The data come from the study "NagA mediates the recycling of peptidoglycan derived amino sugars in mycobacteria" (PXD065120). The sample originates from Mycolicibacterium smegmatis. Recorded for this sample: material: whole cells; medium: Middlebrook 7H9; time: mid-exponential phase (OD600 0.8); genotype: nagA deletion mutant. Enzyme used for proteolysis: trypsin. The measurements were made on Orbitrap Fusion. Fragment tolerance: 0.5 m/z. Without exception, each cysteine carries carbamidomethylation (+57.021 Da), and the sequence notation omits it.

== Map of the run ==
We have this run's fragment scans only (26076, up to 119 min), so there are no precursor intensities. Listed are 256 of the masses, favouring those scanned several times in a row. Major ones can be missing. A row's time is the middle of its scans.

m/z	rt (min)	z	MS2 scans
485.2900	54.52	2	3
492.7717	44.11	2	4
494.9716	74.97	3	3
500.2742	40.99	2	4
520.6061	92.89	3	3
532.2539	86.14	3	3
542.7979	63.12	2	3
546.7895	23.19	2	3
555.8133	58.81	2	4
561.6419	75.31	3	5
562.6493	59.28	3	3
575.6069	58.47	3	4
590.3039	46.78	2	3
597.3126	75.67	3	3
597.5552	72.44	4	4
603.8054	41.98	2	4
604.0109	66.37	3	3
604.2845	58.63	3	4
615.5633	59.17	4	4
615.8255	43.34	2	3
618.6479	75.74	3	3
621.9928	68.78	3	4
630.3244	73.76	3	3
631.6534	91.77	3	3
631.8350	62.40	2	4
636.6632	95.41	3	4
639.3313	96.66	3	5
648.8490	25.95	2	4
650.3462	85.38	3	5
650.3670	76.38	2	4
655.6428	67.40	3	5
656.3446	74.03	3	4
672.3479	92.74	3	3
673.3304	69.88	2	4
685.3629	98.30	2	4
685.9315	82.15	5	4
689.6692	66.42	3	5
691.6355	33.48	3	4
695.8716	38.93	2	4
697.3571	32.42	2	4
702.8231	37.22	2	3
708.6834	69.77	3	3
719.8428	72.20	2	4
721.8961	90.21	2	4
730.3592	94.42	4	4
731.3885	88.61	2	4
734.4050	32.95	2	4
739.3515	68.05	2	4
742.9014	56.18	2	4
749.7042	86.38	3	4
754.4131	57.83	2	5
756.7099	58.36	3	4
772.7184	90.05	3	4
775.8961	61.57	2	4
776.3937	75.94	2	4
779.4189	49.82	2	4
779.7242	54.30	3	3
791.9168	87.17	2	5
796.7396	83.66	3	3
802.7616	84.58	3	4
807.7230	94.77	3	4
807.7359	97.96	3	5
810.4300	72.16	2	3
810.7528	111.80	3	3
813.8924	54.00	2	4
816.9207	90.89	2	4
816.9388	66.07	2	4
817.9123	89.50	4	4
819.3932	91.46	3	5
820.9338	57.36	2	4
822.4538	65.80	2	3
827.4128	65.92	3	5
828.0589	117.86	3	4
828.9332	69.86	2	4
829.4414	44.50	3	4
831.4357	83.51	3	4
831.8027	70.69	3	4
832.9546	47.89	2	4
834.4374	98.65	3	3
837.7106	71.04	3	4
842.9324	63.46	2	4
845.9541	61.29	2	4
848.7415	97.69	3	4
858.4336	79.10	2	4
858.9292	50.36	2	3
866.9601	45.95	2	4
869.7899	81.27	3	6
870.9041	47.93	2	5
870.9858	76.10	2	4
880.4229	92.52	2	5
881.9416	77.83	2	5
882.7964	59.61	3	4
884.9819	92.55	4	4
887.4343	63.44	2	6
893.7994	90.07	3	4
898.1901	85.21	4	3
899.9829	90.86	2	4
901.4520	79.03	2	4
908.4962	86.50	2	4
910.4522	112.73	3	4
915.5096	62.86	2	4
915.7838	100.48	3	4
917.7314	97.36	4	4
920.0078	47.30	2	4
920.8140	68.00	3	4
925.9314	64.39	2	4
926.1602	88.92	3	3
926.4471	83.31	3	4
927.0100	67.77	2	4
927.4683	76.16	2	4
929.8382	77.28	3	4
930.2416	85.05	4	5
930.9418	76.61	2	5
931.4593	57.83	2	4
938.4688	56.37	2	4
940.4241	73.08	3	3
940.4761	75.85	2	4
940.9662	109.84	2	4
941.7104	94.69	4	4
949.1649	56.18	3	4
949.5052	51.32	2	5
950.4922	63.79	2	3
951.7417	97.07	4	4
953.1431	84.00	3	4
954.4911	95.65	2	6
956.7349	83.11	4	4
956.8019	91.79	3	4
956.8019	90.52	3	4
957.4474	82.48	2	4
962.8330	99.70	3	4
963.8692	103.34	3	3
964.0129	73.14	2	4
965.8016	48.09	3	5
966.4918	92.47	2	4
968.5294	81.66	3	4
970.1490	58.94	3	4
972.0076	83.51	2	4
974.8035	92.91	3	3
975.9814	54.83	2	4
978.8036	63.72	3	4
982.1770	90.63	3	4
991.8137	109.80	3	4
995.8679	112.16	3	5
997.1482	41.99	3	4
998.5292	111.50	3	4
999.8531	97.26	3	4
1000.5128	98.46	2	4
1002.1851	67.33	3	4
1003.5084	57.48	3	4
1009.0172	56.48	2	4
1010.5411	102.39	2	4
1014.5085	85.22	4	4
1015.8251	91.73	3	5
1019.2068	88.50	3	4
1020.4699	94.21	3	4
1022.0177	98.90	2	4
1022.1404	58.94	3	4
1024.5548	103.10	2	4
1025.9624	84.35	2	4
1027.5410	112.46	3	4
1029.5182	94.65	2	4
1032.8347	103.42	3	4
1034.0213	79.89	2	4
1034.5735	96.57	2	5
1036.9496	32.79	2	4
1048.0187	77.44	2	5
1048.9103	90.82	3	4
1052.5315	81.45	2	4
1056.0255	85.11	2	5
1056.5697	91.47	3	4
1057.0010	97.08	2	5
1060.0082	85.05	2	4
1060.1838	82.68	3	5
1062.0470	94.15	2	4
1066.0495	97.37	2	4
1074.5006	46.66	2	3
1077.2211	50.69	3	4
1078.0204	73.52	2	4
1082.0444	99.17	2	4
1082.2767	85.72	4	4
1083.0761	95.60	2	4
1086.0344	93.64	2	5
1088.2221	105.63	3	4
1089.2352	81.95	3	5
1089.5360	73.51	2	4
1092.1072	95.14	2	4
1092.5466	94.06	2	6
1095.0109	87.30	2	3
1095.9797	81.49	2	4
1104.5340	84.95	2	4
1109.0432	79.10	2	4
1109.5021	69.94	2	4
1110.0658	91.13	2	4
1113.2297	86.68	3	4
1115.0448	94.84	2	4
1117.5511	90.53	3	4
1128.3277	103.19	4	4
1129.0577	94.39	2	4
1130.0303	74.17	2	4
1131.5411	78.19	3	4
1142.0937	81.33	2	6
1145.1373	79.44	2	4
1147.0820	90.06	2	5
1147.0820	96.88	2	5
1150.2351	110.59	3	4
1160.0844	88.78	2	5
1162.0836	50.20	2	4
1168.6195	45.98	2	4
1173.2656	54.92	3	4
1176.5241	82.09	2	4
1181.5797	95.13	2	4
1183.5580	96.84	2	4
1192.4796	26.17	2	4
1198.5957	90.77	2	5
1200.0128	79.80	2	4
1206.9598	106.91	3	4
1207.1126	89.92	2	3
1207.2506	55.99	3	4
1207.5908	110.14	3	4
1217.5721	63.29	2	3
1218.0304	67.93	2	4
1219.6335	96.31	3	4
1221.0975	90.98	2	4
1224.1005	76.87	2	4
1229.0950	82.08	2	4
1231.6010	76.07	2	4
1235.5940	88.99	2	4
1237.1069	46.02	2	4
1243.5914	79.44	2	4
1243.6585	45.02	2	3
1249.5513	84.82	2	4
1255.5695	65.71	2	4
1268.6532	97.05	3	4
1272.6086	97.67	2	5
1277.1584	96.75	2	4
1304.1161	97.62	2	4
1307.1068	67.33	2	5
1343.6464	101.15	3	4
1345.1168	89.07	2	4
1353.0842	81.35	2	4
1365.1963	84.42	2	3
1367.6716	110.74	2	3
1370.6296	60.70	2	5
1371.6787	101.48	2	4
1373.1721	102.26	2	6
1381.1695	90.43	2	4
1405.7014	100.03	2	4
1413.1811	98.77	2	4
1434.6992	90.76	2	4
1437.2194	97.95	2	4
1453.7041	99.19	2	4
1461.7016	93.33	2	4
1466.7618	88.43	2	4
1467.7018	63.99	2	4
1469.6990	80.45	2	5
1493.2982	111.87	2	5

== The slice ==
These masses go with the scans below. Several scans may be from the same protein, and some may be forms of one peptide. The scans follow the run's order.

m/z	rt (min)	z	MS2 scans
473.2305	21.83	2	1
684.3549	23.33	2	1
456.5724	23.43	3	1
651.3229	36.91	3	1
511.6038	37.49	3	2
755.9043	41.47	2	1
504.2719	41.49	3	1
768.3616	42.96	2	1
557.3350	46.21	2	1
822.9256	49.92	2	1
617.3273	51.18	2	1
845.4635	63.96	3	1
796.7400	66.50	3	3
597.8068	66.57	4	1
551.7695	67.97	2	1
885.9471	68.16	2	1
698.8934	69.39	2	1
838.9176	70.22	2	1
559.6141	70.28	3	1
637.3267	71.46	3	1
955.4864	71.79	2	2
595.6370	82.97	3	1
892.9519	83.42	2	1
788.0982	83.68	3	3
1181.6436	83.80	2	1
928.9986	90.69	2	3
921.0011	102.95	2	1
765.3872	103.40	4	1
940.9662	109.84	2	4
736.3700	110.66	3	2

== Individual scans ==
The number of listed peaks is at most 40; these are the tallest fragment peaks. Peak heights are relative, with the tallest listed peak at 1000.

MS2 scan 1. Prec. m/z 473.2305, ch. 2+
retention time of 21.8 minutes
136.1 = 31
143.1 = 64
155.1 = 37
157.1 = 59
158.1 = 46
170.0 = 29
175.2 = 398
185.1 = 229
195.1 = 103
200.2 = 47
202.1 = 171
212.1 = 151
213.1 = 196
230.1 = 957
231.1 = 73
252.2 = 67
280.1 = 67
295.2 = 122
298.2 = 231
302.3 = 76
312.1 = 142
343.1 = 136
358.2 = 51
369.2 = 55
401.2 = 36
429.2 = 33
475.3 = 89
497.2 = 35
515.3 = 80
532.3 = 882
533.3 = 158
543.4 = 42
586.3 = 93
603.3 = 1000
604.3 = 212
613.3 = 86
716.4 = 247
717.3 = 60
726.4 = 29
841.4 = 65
Peptide matches: {"DNLAGYHR": "99%"}
Fragment assignments:
175.2 → y1
312.1 → y2
475.3 → y3
532.3 → y4
603.3 → y5
302.3 → y5²⁺
716.4 → y6
230.1 → b2
343.1 → b3
157.1 → y1-H2O
295.2 → y2-NH3
515.3 → y4-NH3
586.3 → y5-NH3
212.1 → b2-H2O
213.1 → b2-NH3
202.1 → a2
136.1 → Y immonium
533.3 → y4+i
604.3 → y5+i
717.3 → y6+i

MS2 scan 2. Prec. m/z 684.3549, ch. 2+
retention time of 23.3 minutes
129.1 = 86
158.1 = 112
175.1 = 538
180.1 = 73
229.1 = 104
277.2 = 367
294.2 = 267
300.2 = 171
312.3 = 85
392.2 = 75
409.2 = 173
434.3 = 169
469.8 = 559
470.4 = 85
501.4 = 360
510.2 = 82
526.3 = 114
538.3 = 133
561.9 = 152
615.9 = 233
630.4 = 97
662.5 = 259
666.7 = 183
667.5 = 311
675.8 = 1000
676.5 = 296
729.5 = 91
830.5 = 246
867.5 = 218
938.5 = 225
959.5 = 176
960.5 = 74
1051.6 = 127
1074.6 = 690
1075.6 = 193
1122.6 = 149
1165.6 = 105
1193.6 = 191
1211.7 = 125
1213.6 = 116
Peptide matches: {"HRDETVEAIAAR": "99%"}
Fragment assignments:
175.1 → y1
501.4 → y5
630.4 → y6
729.5 → y7
830.5 → y8
959.5 → y9
1074.6 → y10
615.9 → y11²⁺
294.2 → b2
409.2 → b3
538.3 → b4
867.5 → b7
434.3 → b7²⁺
938.5 → b8
469.8 → b8²⁺
1051.6 → b9
526.3 → b9²⁺
1122.6 → b10
561.9 → b10²⁺
1193.6 → b11
158.1 → y1-NH3
229.1 → y2-NH3
300.2 → y3-NH3
1213.6 → y11-NH3
277.2 → b2-NH3
392.2 → b3-NH3
510.2 → a4
1165.6 → a11
675.8 → p-H2O²⁺
960.5 → y9+i
1075.6 → y10+i

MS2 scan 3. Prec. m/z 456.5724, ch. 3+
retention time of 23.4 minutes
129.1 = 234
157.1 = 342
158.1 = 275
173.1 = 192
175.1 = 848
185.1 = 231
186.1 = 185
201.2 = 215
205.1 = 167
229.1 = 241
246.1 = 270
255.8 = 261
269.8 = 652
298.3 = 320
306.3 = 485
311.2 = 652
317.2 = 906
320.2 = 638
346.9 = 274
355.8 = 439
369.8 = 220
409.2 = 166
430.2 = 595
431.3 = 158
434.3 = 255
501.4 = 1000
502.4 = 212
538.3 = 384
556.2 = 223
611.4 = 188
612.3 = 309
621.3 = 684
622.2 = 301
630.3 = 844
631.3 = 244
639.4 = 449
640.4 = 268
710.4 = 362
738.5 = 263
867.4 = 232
The same neutral mass as scan 2, in a different charge state and at about the same time. The peaks in common include that scan's b3, b4, b7, b7²⁺, y1, y5 and y6.
Peptide matches: {"HRDETVEAIAAR": "99%"}
Fragment assignments:
175.1 → y1
246.1 → y2
317.2 → y3
430.2 → y4
501.4 → y5
630.3 → y6
409.2 → b3
205.1 → b3²⁺
538.3 → b4
269.8 → b4²⁺
639.4 → b5
320.2 → b5²⁺
738.5 → b6
369.8 → b6²⁺
867.4 → b7
434.3 → b7²⁺
157.1 → y1-H2O
229.1 → y2-NH3
621.3 → b5-H2O
611.4 → a5
431.3 → y4+i
502.4 → y5+i
622.2 → b5-H2O+i
631.3 → y6+i

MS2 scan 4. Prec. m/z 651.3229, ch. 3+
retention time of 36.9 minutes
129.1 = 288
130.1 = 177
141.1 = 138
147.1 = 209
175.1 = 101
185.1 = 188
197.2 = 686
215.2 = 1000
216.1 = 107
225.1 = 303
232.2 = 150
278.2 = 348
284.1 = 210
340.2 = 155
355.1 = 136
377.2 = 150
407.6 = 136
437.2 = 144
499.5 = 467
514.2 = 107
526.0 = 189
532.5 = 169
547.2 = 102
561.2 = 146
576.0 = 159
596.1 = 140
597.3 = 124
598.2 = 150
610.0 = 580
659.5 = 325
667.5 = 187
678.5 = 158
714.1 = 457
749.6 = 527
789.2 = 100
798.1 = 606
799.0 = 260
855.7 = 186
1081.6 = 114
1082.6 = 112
Peptide matches: {"EIDPAANEDVRVEHVMK": "99%"}
Fragment assignments:
147.1 → y1
278.2 → y2
377.2 → y3
514.2 → y4
499.5 → y8²⁺
678.5 → y11²⁺
714.1 → y12²⁺
749.6 → y13²⁺
798.1 → y14²⁺
532.5 → y14³⁺
855.7 → y15²⁺
129.1 → y1-H2O
225.1 → b2-H2O
340.2 → b3-H2O
437.2 → b4-H2O
215.2 → a2
526.0 → b14³⁺ or b5

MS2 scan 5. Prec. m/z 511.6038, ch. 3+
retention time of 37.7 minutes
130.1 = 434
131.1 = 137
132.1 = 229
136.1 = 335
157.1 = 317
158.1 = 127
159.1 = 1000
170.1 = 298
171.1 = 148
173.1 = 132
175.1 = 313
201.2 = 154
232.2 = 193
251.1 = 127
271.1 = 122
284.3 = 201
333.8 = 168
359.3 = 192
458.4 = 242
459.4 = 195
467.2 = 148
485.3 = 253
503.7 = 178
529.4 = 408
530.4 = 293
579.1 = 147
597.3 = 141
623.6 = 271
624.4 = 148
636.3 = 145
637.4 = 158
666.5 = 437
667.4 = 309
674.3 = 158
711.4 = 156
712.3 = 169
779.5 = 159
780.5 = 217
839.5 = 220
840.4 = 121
Peptide matches: {"WTAEEHLHAVALR": "99%"}
Fragment assignments:
175.1 → y1
458.4 → y4
529.4 → y5
666.5 → y6
333.8 → y6²⁺
779.5 → y7
359.3 → y3 or b3
623.6 → y11²⁺ or b11²⁺
159.1 → W immonium

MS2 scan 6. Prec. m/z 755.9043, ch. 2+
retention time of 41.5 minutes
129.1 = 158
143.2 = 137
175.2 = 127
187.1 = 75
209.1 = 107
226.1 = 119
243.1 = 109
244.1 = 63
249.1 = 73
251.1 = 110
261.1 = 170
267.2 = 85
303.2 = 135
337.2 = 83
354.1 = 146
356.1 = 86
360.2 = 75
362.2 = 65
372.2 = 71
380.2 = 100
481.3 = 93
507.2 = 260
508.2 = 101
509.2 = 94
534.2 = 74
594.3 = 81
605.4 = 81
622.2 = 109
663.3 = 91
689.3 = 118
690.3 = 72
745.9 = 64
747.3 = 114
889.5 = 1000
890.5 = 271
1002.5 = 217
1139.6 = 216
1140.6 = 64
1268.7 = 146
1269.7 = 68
Peptide matches: {"NKEHLPEELVFR": "99%"}
Fragment assignments:
175.2 → y1
534.2 → y4
663.3 → y5
889.5 → y7
1002.5 → y8
1139.6 → y9
1268.7 → y10
243.1 → b2
372.2 → b3
509.2 → b4
622.2 → b5
360.2 → b6²⁺
226.1 → b2-NH3
354.1 → b3-H2O
605.4 → b5-NH3
594.3 → a5
890.5 → y7+i
1140.6 → y9+i
1269.7 → y10+i

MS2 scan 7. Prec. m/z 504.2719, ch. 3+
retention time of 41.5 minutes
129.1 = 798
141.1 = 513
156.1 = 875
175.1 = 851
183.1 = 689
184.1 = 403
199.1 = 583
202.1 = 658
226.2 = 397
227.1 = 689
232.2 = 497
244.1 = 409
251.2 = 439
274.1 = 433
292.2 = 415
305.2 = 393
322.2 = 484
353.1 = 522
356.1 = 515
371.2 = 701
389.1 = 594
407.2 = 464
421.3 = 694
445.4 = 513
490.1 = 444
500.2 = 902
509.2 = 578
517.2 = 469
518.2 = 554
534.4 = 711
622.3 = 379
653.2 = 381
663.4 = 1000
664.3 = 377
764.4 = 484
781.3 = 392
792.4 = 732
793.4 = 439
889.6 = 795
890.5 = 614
Same neutral mass as scan 6, in a different charge state and at about the same time. Recurring here: scan 6's b4, b5, y1, y4, y5 and y7.
Peptide matches: {"NKEHLPEELVFR": "99%"}
Fragment assignments:
175.1 → y1
322.2 → y2
421.3 → y3
534.4 → y4
663.4 → y5
792.4 → y6
889.6 → y7
445.4 → y7²⁺
509.2 → b4
622.3 → b5
664.3 → y5+i
793.4 → y6+i

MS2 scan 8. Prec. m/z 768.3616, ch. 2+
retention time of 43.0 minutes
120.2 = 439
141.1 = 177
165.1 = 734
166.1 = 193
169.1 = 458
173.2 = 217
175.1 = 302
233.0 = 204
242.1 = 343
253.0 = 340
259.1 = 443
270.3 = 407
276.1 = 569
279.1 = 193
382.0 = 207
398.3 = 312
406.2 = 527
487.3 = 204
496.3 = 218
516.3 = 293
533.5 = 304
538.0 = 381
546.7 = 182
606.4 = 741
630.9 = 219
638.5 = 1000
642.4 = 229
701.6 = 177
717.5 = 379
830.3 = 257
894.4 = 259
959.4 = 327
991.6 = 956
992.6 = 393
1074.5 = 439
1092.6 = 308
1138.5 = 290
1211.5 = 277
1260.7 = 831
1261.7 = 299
Peptide matches: {"FIHDELM[Oxidation]LDGSSR": "90%"}
Fragment assignments:
175.1 → y1
406.2 → y4
894.4 → y8
1138.5 → y10
638.5 → y11²⁺
398.3 → b3
642.4 → b5
496.3 → b4-NH3
233.0 → a2

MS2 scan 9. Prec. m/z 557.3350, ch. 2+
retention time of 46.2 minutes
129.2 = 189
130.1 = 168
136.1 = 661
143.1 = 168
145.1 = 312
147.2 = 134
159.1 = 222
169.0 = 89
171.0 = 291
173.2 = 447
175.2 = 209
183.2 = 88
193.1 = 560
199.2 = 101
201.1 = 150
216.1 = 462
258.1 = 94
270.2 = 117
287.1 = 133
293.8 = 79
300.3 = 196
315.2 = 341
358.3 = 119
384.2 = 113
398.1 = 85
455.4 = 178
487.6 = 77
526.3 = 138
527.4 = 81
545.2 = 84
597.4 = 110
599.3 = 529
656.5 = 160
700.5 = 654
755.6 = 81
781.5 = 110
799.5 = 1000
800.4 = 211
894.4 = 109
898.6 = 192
Peptide matches: {"SGAVVTPTIIR": "99%"}
Fragment assignments:
175.2 → y1
599.3 → y5
300.3 → y5²⁺
700.5 → y6
799.5 → y7
898.6 → y8
145.1 → b2
216.1 → b3
315.2 → b4
270.2 → y2-H2O
384.2 → y3-NH3
781.5 → y7-H2O
287.1 → a4
800.4 → y7+i

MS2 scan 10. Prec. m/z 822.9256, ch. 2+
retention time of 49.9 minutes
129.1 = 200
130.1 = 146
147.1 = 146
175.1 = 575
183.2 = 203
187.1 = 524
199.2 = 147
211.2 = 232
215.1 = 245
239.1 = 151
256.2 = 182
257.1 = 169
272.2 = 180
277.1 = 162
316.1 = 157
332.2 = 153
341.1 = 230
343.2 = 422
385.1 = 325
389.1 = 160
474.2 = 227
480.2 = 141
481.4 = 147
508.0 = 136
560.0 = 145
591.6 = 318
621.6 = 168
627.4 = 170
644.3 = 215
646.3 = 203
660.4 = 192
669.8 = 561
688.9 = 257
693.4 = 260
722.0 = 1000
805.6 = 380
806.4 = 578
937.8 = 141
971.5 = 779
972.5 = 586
Peptide matches: {"TLGSESVPLDATAAGAGK": "90%"}
Fragment assignments:
147.1 → y1
332.2 → y4
474.2 → y6
646.3 → y8
971.5 → y11
215.1 → b2
272.2 → b3
129.1 → y1-H2O
385.1 → y5-H2O
341.1 → b4-H2O
187.1 → a2
972.5 → y11+i

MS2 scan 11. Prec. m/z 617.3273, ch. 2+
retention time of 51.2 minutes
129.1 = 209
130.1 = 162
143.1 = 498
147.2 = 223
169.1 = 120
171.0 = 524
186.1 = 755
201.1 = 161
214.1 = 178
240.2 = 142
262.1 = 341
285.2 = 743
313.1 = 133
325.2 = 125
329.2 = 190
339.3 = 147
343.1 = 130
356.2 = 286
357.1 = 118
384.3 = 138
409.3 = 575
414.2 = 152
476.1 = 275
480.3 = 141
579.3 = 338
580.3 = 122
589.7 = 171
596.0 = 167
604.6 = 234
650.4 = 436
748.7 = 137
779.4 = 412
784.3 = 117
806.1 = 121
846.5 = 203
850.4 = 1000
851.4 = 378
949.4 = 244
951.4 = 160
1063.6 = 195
Peptide matches: {"VANVAEAGIFDK": "99%"}
Fragment assignments:
147.2 → y1
262.1 → y2
409.3 → y3
579.3 → y5
650.4 → y6
779.4 → y7
850.4 → y8
949.4 → y9
1063.6 → y10
171.0 → b2
285.2 → b3
384.3 → b4
129.1 → y1-H2O
143.1 → a2
356.2 → a4
580.3 → y5+i
851.4 → y8+i

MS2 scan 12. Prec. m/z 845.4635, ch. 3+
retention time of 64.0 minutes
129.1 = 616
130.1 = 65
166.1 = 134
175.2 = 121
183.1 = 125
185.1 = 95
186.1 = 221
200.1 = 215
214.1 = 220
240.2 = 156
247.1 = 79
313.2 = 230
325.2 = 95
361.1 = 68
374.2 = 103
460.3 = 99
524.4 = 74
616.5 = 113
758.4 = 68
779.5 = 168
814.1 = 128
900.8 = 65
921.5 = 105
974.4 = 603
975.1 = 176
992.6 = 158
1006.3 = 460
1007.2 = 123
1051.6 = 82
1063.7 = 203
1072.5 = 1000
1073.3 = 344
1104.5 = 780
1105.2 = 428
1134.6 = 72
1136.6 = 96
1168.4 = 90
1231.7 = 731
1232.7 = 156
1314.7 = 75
Peptide matches: {"AQKPVPNALTLELEPVVAGEM[Oxidation]RR": "90%"}
Fragment assignments:
175.2 → y1
166.1 → y2²⁺
758.4 → y13²⁺
1006.3 → y18²⁺
1104.5 → y20²⁺
1168.4 → y21²⁺
779.5 → y21³⁺
1231.7 → y22²⁺
200.1 → b2
524.4 → b5
313.2 → y2-H2O
183.1 → b2-NH3
992.6 → a10
460.3 → y3-H2O or b9²⁺

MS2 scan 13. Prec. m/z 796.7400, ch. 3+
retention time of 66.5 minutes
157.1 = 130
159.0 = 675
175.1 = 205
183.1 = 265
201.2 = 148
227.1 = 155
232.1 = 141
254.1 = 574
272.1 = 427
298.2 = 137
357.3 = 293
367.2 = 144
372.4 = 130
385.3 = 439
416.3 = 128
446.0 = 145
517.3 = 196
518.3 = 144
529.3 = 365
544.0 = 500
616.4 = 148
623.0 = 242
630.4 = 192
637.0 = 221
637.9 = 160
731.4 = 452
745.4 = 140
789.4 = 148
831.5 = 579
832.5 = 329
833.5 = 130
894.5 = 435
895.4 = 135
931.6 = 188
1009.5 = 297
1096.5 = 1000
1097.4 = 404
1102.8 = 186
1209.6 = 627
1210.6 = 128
Peptide matches: {"SVPVHVNSHEADWVSQVTGIAR": "90%"}
Fragment assignments:
175.1 → y1
416.3 → y4
517.3 → y5
831.5 → y8
367.2 → b7²⁺
544.0 → b10²⁺
637.0 → b12²⁺
157.1 → y1-H2O
616.4 → y6 or y11²⁺
159.0 → W immonium
832.5 → y8+i

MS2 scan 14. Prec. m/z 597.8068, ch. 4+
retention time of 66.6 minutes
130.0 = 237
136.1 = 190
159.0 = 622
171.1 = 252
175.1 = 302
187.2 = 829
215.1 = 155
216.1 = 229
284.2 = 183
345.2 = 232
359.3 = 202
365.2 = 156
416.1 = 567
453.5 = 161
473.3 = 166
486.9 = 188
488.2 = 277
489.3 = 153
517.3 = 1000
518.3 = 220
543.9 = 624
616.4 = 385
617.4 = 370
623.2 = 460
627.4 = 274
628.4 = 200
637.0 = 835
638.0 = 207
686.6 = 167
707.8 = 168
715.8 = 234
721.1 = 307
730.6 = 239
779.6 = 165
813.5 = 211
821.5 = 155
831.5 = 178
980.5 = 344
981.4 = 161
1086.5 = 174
Same neutral mass as scan 13, at another charge and at about the same time. Shared peaks include that scan's b10²⁺, b12²⁺, y1, y4, y5 and y8.
Peptide matches: {"SVPVHVNSHEADWVSQVTGIAR": "99%"}
Fragment assignments:
175.1 → y1
359.3 → y3
416.1 → y4
517.3 → y5
616.4 → y6
831.5 → y8
187.2 → b2
284.2 → b3
1086.5 → b10
543.9 → b10²⁺
637.0 → b12²⁺
486.9 → b13³⁺
779.6 → b14²⁺
813.5 → y8-H2O
365.2 → b4-H2O
721.1 → b13-H2O²⁺
159.0 → W immonium
518.3 → y5+i

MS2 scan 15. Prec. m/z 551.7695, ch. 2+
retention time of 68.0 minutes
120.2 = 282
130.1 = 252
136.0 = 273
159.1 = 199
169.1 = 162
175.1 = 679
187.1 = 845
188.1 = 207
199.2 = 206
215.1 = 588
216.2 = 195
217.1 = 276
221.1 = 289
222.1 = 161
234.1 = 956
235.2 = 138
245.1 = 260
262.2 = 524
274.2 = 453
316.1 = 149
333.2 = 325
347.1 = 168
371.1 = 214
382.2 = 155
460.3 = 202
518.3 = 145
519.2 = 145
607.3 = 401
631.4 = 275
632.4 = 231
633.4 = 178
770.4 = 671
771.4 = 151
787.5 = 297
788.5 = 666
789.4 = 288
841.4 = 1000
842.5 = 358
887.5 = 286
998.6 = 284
Peptide matches: {"NFAYFIGDR": "99%"}
Fragment assignments:
175.1 → y1
347.1 → y3
460.3 → y4
607.3 → y5
770.4 → y6
841.4 → y7
262.2 → b2
333.2 → b3
245.1 → b2-NH3
316.1 → b3-NH3
234.1 → a2
120.2 → F immonium
136.0 → Y immonium
771.4 → y6+i
842.5 → y7+i

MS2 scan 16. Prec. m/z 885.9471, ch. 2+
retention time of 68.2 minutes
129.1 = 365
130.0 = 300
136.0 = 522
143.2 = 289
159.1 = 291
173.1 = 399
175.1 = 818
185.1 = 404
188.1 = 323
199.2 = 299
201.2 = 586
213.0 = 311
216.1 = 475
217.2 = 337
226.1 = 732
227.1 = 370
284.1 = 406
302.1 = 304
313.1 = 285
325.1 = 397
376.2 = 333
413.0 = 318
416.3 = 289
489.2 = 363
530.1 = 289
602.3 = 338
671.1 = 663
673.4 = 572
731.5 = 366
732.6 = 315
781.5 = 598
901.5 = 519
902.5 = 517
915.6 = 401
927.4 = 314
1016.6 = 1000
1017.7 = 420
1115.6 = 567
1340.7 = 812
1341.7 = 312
Peptide matches: {"AETEPQVTELAGELQR": "99%"}
Fragment assignments:
175.1 → y1
416.3 → y3
602.3 → y5
673.4 → y6
915.6 → y8
1016.6 → y9
1115.6 → y10
1340.7 → y12
671.1 → y12²⁺
201.2 → b2
302.1 → b3
284.1 → b3-H2O
173.1 → a2
1017.7 → y9+i
1341.7 → y12+i

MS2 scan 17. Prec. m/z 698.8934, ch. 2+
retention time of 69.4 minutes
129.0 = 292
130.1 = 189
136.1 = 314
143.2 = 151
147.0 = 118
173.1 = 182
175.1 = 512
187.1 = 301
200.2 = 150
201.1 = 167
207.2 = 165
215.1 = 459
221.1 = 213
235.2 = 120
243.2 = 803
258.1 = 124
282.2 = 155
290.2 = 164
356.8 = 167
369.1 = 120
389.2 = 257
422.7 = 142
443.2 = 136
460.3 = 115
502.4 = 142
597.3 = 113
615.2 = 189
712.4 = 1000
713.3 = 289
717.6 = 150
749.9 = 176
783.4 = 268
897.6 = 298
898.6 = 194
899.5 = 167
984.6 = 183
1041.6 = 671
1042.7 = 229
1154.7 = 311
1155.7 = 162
Peptide matches: {"LELGSNAPLIVDR": "99%"}
Fragment assignments:
175.1 → y1
290.2 → y2
389.2 → y3
502.4 → y4
712.4 → y6
356.8 → y6²⁺
783.4 → y7
897.6 → y8
984.6 → y9
1041.6 → y10
1154.7 → y11
243.2 → b2
597.3 → b6-NH3
215.1 → a2
713.3 → y6+i
898.6 → y8+i
1042.7 → y10+i
1155.7 → y11+i

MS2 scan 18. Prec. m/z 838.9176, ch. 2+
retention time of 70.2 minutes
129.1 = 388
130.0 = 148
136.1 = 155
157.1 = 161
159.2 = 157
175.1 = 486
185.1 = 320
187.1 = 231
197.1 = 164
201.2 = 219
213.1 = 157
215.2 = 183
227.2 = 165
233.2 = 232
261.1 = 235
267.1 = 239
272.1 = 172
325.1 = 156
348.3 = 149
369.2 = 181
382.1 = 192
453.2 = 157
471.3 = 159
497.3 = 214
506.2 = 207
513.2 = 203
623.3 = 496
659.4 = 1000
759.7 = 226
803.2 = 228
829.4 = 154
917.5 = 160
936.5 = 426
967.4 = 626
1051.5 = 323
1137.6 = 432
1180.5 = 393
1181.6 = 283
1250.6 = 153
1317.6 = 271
Peptide matches: {"IFVHEDVVDAFTER": "99%"}
Fragment assignments:
175.1 → y1
623.3 → y5
936.5 → y8
1051.5 → y9
1180.5 → y10
1317.6 → y11
659.4 → y11²⁺
261.1 → b2
497.3 → b4
157.1 → y1-H2O
233.2 → a2
1181.6 → y10+i

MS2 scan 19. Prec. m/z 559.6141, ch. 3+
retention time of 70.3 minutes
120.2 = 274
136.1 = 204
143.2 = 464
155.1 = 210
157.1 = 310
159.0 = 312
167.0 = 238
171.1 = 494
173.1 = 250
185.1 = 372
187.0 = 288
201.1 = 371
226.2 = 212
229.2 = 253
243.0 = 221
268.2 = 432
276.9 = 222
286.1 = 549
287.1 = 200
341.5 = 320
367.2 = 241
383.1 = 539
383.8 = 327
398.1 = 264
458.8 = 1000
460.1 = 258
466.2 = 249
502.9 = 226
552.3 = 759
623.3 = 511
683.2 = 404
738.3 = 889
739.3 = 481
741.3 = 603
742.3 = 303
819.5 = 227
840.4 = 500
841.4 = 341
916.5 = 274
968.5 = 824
Peptide matches: {"IFVHEDVVDAFTER": "90%"}
Fragment assignments:
552.3 → y4
276.9 → y4²⁺
623.3 → y5
738.3 → y6
741.3 → b6
840.4 → b7
157.1 → y1-H2O
120.2 → F immonium
739.3 → y6+i
742.3 → b6+i
841.4 → b7+i

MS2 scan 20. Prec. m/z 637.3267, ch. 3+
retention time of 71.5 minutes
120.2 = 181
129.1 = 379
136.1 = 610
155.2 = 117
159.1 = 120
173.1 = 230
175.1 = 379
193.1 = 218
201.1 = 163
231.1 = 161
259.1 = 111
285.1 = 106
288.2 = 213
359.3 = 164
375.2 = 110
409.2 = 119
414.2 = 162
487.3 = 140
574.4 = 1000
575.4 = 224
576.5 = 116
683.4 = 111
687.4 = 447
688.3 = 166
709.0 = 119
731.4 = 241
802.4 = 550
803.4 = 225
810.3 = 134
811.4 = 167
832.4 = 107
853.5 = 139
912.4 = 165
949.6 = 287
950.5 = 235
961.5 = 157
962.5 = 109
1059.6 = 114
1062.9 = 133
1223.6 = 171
Peptide matches: {"LKGDPGYTEFDISQALR": "98%"}
Fragment assignments:
175.1 → y1
288.2 → y2
359.3 → y3
487.3 → y4
574.4 → y5
687.4 → y6
802.4 → y7
949.6 → y8
414.2 → b4
285.1 → b6²⁺
731.4 → b7
832.4 → b8
961.5 → b9
1223.6 → b11
120.2 → F immonium
136.1 → Y immonium
575.4 → y5+i
688.3 → y6+i
803.4 → y7+i
962.5 → b9+i

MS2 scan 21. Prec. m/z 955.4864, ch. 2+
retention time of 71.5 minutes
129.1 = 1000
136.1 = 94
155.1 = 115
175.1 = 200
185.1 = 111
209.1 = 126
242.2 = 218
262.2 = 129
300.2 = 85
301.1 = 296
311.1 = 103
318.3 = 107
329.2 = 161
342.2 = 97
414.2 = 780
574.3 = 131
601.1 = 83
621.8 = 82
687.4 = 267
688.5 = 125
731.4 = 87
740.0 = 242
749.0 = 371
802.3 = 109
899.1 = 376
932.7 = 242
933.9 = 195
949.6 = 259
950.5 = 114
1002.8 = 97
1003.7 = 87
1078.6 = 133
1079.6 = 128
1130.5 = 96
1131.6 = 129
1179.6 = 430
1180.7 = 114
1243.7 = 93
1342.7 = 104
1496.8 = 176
The same neutral mass as scan 20, in a different charge state and at about the same time. Shared peaks include scan 20's b4, b7, y1, y5, y6, y7 and y8.
Peptide matches: {"LKGDPGYTEFDISQALR": "99%"}
Fragment assignments:
175.1 → y1
574.3 → y5
687.4 → y6
802.3 → y7
949.6 → y8
1078.6 → y9
1179.6 → y10
1342.7 → y11
1496.8 → y13
749.0 → y13²⁺
899.1 → y16²⁺
242.2 → b2
414.2 → b4
731.4 → b7
342.2 → y3-NH3
740.0 → y13-H2O²⁺
136.1 → Y immonium
688.5 → y6+i
950.5 → y8+i
1180.7 → y10+i

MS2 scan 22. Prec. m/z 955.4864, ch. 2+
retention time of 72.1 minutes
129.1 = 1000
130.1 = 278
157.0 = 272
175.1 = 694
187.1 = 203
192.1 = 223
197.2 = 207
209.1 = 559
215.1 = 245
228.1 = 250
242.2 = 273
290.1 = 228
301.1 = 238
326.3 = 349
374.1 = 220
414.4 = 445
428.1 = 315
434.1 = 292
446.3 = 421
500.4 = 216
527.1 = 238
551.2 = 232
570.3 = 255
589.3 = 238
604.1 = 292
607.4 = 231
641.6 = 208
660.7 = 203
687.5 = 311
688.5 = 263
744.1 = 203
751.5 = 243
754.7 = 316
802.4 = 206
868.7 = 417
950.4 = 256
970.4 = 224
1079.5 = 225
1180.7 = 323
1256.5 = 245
The same precursor as scan 21. Recurring here: that scan's b2, b4, y1, y6 and y7.
Peptide matches: {"LKGDPGYTEFDISQALR": "90%"}
Fragment assignments:
175.1 → y1
687.5 → y6
802.4 → y7
242.2 → b2
414.4 → b4
868.7 → b16²⁺
157.0 → y1-H2O
551.2 → b6-NH3

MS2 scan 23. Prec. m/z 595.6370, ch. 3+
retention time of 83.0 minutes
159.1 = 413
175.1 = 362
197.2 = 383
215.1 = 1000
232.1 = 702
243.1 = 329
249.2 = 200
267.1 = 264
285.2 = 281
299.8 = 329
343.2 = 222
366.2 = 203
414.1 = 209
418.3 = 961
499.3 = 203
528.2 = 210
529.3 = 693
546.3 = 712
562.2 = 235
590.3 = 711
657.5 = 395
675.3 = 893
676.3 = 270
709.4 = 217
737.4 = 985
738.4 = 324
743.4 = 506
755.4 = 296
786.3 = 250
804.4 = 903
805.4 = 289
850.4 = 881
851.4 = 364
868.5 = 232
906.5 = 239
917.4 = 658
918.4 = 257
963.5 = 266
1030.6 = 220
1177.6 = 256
Peptide matches: {"ELVEHFILEEQWGR": "99%"}
Fragment assignments:
175.1 → y1
232.1 → y2
418.3 → y3
546.3 → y4
675.3 → y5
804.4 → y6
917.4 → y7
1030.6 → y8
1177.6 → y9
243.1 → b2
755.4 → b6
868.5 → b7
528.2 → y4-H2O
786.3 → y6-H2O
737.4 → b6-H2O
850.4 → b7-H2O
963.5 → b8-H2O
215.1 → a2
159.1 → W immonium
676.3 → y5+i
738.4 → b6-H2O+i
805.4 → y6+i
851.4 → b7-H2O+i
918.4 → y7+i

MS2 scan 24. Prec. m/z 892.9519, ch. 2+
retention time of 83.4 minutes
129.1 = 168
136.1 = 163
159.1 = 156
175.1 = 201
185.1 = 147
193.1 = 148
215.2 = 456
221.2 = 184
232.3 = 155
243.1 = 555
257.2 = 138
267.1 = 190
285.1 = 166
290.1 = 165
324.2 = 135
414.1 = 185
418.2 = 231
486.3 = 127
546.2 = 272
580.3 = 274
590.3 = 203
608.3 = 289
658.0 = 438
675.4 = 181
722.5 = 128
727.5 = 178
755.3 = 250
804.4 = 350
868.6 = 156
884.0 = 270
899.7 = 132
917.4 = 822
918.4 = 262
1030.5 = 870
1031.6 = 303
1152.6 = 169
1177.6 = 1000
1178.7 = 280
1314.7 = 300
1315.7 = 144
Same neutral mass as scan 23, at another charge and at about the same time. Recurring here: that scan's y2, y3, y4, y5, y6, y7, y8 and y9.
Peptide matches: {"ELVEHFILEEQWGR": "99%"}
Fragment assignments:
175.1 → y1
232.3 → y2
418.2 → y3
546.2 → y4
675.4 → y5
804.4 → y6
917.4 → y7
1030.5 → y8
1177.6 → y9
1314.7 → y10
658.0 → y10²⁺
722.5 → y11²⁺
243.1 → b2
608.3 → b5
755.3 → b6
324.2 → b3-H2O
590.3 → b5-H2O
215.2 → a2
580.3 → a5
727.5 → a6
884.0 → p-H2O²⁺
159.1 → W immonium
918.4 → y7+i
1031.6 → y8+i
1178.7 → y9+i
1315.7 → y10+i

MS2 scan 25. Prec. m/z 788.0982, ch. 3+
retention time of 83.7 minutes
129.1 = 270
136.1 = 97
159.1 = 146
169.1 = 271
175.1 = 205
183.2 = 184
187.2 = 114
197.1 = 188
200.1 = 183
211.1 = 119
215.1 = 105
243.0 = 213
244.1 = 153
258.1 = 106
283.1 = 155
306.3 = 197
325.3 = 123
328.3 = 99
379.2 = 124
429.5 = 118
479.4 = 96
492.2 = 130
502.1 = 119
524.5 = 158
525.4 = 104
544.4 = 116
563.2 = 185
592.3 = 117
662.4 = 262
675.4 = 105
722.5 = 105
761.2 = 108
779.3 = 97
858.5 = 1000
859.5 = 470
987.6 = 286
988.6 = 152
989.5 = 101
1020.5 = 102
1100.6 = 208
Compared with scan 12, the neutral mass is about 172.10 Da lighter. Shared peaks include scan 12's b2, b5 and y1.
Peptide matches: {"AQKPVPNALTLELEPVVAGEMR": "99%"}
Fragment assignments:
175.1 → y1
306.3 → y2
492.2 → y4
563.2 → y5
662.4 → y6
761.2 → y7
858.5 → y8
987.6 → y9
1100.6 → y10
722.5 → y13²⁺
779.3 → y14²⁺
200.1 → b2
328.3 → b3
524.5 → b5
1020.5 → b10
183.2 → b2-NH3
859.5 → y8+i
988.6 → y9+i

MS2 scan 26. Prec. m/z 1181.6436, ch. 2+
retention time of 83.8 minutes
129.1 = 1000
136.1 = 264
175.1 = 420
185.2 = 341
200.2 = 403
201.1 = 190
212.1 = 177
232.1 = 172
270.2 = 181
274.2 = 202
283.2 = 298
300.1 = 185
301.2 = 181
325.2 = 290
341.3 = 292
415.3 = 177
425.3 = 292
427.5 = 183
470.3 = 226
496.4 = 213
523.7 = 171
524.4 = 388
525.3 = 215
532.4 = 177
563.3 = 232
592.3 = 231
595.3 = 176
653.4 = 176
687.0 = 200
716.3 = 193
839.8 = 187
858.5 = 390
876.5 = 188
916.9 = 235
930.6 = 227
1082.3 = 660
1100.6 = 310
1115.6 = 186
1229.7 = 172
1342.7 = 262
Same neutral mass as scan 25, in a different charge state and at about the same time. Recurring here: that scan's b2, b5, y1, y5, y8 and y10.
Peptide matches: {"AQKPVPNALTLELEPVVAGEMR": "90%"}
Fragment assignments:
175.1 → y1
563.3 → y5
858.5 → y8
1100.6 → y10
1229.7 → y11
1342.7 → y12
1082.3 → y20²⁺
200.2 → b2
425.3 → b4
524.4 → b5
1115.6 → b11-H2O
300.1 → a3
496.4 → a5

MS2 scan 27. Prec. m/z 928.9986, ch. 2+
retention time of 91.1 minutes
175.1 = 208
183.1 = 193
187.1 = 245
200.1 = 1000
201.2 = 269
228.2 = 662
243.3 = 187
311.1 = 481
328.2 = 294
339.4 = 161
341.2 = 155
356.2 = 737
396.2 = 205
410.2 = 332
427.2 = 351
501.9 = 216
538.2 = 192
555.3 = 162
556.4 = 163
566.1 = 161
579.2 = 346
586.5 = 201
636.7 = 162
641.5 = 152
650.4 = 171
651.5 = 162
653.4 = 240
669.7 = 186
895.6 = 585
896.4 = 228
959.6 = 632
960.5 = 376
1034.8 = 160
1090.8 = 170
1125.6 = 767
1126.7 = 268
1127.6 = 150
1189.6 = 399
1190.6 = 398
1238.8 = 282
Peptide matches: {"NLQAQITEPVLASLM[Oxidation]GR": "99%"}
Fragment assignments:
175.1 → y1
579.2 → y5
959.6 → y9
1189.6 → y11
228.2 → b2
356.2 → b3
427.2 → b4
555.3 → b5
586.5 → y11-H2O²⁺
410.2 → b4-NH3
538.2 → b5-NH3
200.1 → a2
328.2 → a3
650.4 → y6 or b6-H2O
960.5 → y9+i

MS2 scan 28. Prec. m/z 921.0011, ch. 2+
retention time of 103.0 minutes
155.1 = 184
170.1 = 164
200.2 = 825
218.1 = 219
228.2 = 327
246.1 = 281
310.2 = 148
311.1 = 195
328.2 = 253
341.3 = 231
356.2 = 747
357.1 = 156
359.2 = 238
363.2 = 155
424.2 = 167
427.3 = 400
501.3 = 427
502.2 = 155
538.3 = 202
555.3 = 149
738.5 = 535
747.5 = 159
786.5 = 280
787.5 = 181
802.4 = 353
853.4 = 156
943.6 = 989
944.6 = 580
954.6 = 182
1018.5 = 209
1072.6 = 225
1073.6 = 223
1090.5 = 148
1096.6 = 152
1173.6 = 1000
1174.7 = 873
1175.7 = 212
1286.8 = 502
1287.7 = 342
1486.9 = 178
Compared with scan 27, the neutral mass is about 16.00 Da lighter. Recurring here: that scan's b2, b3, b4 and b5. Moved by the same mass: scan 27's y9 to 943.6, y11 to 1173.6.
Peptide matches: {"NLQAQITEPVLASLMGR": "99%"}
Fragment assignments:
363.2 → y3
747.5 → y7
424.2 → y8²⁺
943.6 → y9
1072.6 → y10
1173.6 → y11
1286.8 → y12
228.2 → b2
356.2 → b3
427.3 → b4
555.3 → b5
538.3 → b5-NH3
200.2 → a2
328.2 → a3
357.1 → b3+i
944.6 → y9+i
1174.7 → y11+i
1287.7 → y12+i

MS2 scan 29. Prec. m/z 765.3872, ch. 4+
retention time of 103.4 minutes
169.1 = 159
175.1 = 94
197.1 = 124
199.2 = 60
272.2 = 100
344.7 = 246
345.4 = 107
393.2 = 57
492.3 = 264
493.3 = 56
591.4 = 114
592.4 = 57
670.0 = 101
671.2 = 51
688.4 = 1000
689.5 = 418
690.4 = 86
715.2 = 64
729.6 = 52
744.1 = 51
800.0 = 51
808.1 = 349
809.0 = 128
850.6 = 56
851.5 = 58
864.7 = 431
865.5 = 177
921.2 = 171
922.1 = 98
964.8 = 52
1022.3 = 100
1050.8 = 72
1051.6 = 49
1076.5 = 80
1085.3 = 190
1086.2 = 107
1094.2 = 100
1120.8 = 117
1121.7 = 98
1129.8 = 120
Peptide matches: {"WLGDELRDSEHFELISDGSAIPVVAFR": "99%"}
Fragment assignments:
175.1 → y1
393.2 → y3
197.1 → y3²⁺
492.3 → y4
591.4 → y5
688.4 → y6
344.7 → y6²⁺
670.0 → b11²⁺
808.1 → b13²⁺
864.7 → b14²⁺
964.8 → b16²⁺
1022.3 → b17²⁺
1050.8 → b18²⁺
1094.2 → b19²⁺
1129.8 → b20²⁺
1085.3 → b19-H2O²⁺
1120.8 → b20-H2O²⁺
272.2 → a2
592.4 → y5+i
689.5 → y6+i

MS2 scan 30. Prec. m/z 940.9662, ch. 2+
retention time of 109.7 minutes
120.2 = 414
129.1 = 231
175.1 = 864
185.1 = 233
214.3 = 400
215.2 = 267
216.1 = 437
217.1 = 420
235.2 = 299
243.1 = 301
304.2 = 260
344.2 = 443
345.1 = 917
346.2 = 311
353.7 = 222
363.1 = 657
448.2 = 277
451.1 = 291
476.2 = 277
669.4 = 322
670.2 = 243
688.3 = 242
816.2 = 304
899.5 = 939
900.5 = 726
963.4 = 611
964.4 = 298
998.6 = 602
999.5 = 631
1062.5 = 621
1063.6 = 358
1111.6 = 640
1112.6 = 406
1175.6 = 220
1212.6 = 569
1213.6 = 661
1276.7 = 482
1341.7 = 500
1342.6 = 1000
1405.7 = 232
Peptide matches: {"FSQIETLVFM[Oxidation]AFFER": "99%"}
Fragment assignments:
175.1 → y1
304.2 → y2
451.1 → y3
669.4 → y5
816.2 → y6
963.4 → y7
1062.5 → y8
1175.6 → y9
1276.7 → y10
1405.7 → y11
235.2 → b2
363.1 → b3
476.2 → b4
1212.6 → b10
345.1 → b3-H2O
688.3 → b6-H2O
448.2 → a4
964.4 → y7+i
1063.6 → y8+i

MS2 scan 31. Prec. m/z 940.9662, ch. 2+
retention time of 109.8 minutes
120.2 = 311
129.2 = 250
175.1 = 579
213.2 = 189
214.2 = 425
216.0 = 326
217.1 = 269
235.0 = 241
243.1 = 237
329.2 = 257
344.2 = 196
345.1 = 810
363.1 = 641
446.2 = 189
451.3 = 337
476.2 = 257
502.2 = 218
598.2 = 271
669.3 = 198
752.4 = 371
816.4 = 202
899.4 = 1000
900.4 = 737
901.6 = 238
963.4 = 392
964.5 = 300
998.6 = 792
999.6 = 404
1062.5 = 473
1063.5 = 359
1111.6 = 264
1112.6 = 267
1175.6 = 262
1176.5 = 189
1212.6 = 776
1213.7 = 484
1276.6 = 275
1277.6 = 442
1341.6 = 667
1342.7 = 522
Same precursor as scan 30 and at about the same time. The peaks in common include scan 30's y1, y3, y5, y6, y7, y8, y9 and y10.
Peptide matches: {"FSQIETLVFM[Oxidation]AFFER": "99%"}
Fragment assignments:
175.1 → y1
451.3 → y3
598.2 → y4
669.3 → y5
816.4 → y6
963.4 → y7
1062.5 → y8
1175.6 → y9
1276.6 → y10
235.0 → b2
363.1 → b3
476.2 → b4
1212.6 → b10
345.1 → b3-H2O
964.5 → y7+i
1063.5 → y8+i
1176.5 → y9+i
1213.7 → b10+i

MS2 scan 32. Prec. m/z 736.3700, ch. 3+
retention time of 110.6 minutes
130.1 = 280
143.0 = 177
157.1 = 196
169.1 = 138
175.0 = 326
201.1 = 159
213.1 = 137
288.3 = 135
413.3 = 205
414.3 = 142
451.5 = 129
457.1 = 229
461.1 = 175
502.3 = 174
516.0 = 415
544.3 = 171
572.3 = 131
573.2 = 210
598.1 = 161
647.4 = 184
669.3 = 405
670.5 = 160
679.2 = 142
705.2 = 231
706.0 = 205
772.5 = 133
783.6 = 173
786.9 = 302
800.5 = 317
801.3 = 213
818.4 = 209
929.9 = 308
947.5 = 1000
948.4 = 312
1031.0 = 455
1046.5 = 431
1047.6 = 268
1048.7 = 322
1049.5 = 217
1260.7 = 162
Compared with scan 31, this peptide measures about 326.17 Da heavier. Recurring here: scan 31's y1, y4 and y5.
Peptide matches: {"ADRFSQIETLVFMAFFER": "99%"}
Fragment assignments:
175.0 → y1
598.1 → y4
669.3 → y5
800.5 → y6
1046.5 → y8
705.2 → b6
818.4 → b7
1048.7 → b9
157.1 → y1-H2O
169.1 → b2-H2O
947.5 → y7 or b8
1260.7 → b11 or y10
670.5 → y5+i
801.3 → y6+i
1047.6 → y8+i
1049.5 → b9+i

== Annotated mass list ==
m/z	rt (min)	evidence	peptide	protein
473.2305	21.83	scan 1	DNLAGYHR	desA2
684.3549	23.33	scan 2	HRDETVEAIAAR	desA2
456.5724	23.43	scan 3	HRDETVEAIAAR	desA2
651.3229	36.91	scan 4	EIDPAANEDVRVEHVMK	desA2
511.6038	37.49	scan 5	WTAEEHLHAVALR	desA2
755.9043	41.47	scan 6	NKEHLPEELVFR	gadB
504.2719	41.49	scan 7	NKEHLPEELVFR	gadB
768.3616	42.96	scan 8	FIHDELM[Oxidation]LDGSSR	gadB
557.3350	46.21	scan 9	SGAVVTPTIIR	Aldehyde Dehydrogenase (I7FAK0)
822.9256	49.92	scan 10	TLGSESVPLDATAAGAGK	Aldehyde Dehydrogenase (I7FAK0)
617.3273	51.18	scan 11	VANVAEAGIFDK	desA2
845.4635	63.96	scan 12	AQKPVPNALTLELEPVVAGEM[Oxidation]RR	desA2
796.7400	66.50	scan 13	SVPVHVNSHEADWVSQVTGIAR	Glyoxalase II, GloB (I7FXY9)
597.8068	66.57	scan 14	SVPVHVNSHEADWVSQVTGIAR	Glyoxalase II, GloB (I7FXY9)
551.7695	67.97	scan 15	NFAYFIGDR	Glyoxalase II, GloB (I7FXY9)
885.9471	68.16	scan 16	AETEPQVTELAGELQR	Transcriptional regulator, MarR family (I7GBY6)
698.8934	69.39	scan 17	LELGSNAPLIVDR	Aldehyde Dehydrogenase (I7FAK0)
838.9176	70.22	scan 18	IFVHEDVVDAFTER	Aldehyde Dehydrogenase (I7FAK0)
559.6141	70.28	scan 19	IFVHEDVVDAFTER	Aldehyde Dehydrogenase (I7FAK0)
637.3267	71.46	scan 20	LKGDPGYTEFDISQALR	gadB
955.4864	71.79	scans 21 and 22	LKGDPGYTEFDISQALR	gadB
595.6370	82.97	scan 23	ELVEHFILEEQWGR	desA2
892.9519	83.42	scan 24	ELVEHFILEEQWGR	desA2
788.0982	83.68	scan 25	AQKPVPNALTLELEPVVAGEMR	desA2
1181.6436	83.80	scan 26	AQKPVPNALTLELEPVVAGEMR	desA2
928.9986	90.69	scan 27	NLQAQITEPVLASLM[Oxidation]GR	desA2
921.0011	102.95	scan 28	NLQAQITEPVLASLMGR	desA2
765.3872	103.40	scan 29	WLGDELRDSEHFELISDGSAIPVVAFR	gadB
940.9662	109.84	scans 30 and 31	FSQIETLVFM[Oxidation]AFFER	desA2
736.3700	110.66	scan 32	ADRFSQIETLVFMAFFER	desA2

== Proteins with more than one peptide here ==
- Scans 1, 2, 3, 4, 5, 11, 12, 23, 24, 25, 26, 27, 28, 30, 31 and 32: 11 peptides of Acyl-acyl-carrier protein desaturase DesA2 (desA2, I7GF12). These scans cover residues 2-24, 77-98, 103-115, 123-139, 143-160, 168-184, 207-218 and 236-247 of its 275 residues.
- Scans 6, 7, 8, 20, 21, 22 and 29: 4 peptides of Glutamate decarboxylase (gadB, I7G5Y1). These scans cover residues 50-62, 298-309 and 359-402 of its 467 residues.
- Scans 9, 10, 17, 18 and 19: 4 peptides of Aldehyde Dehydrogenase (MSMEI_2110, I7FAK0). These scans cover residues 124-141, 255-267, 296-309 and 362-372 of its 480 residues.
- Scans 13, 14 and 15: 2 peptides of Glyoxalase II, GloB (MSMEI_1296, I7FXY9). These scans cover residues 37-45 and 106-127 of its 245 residues.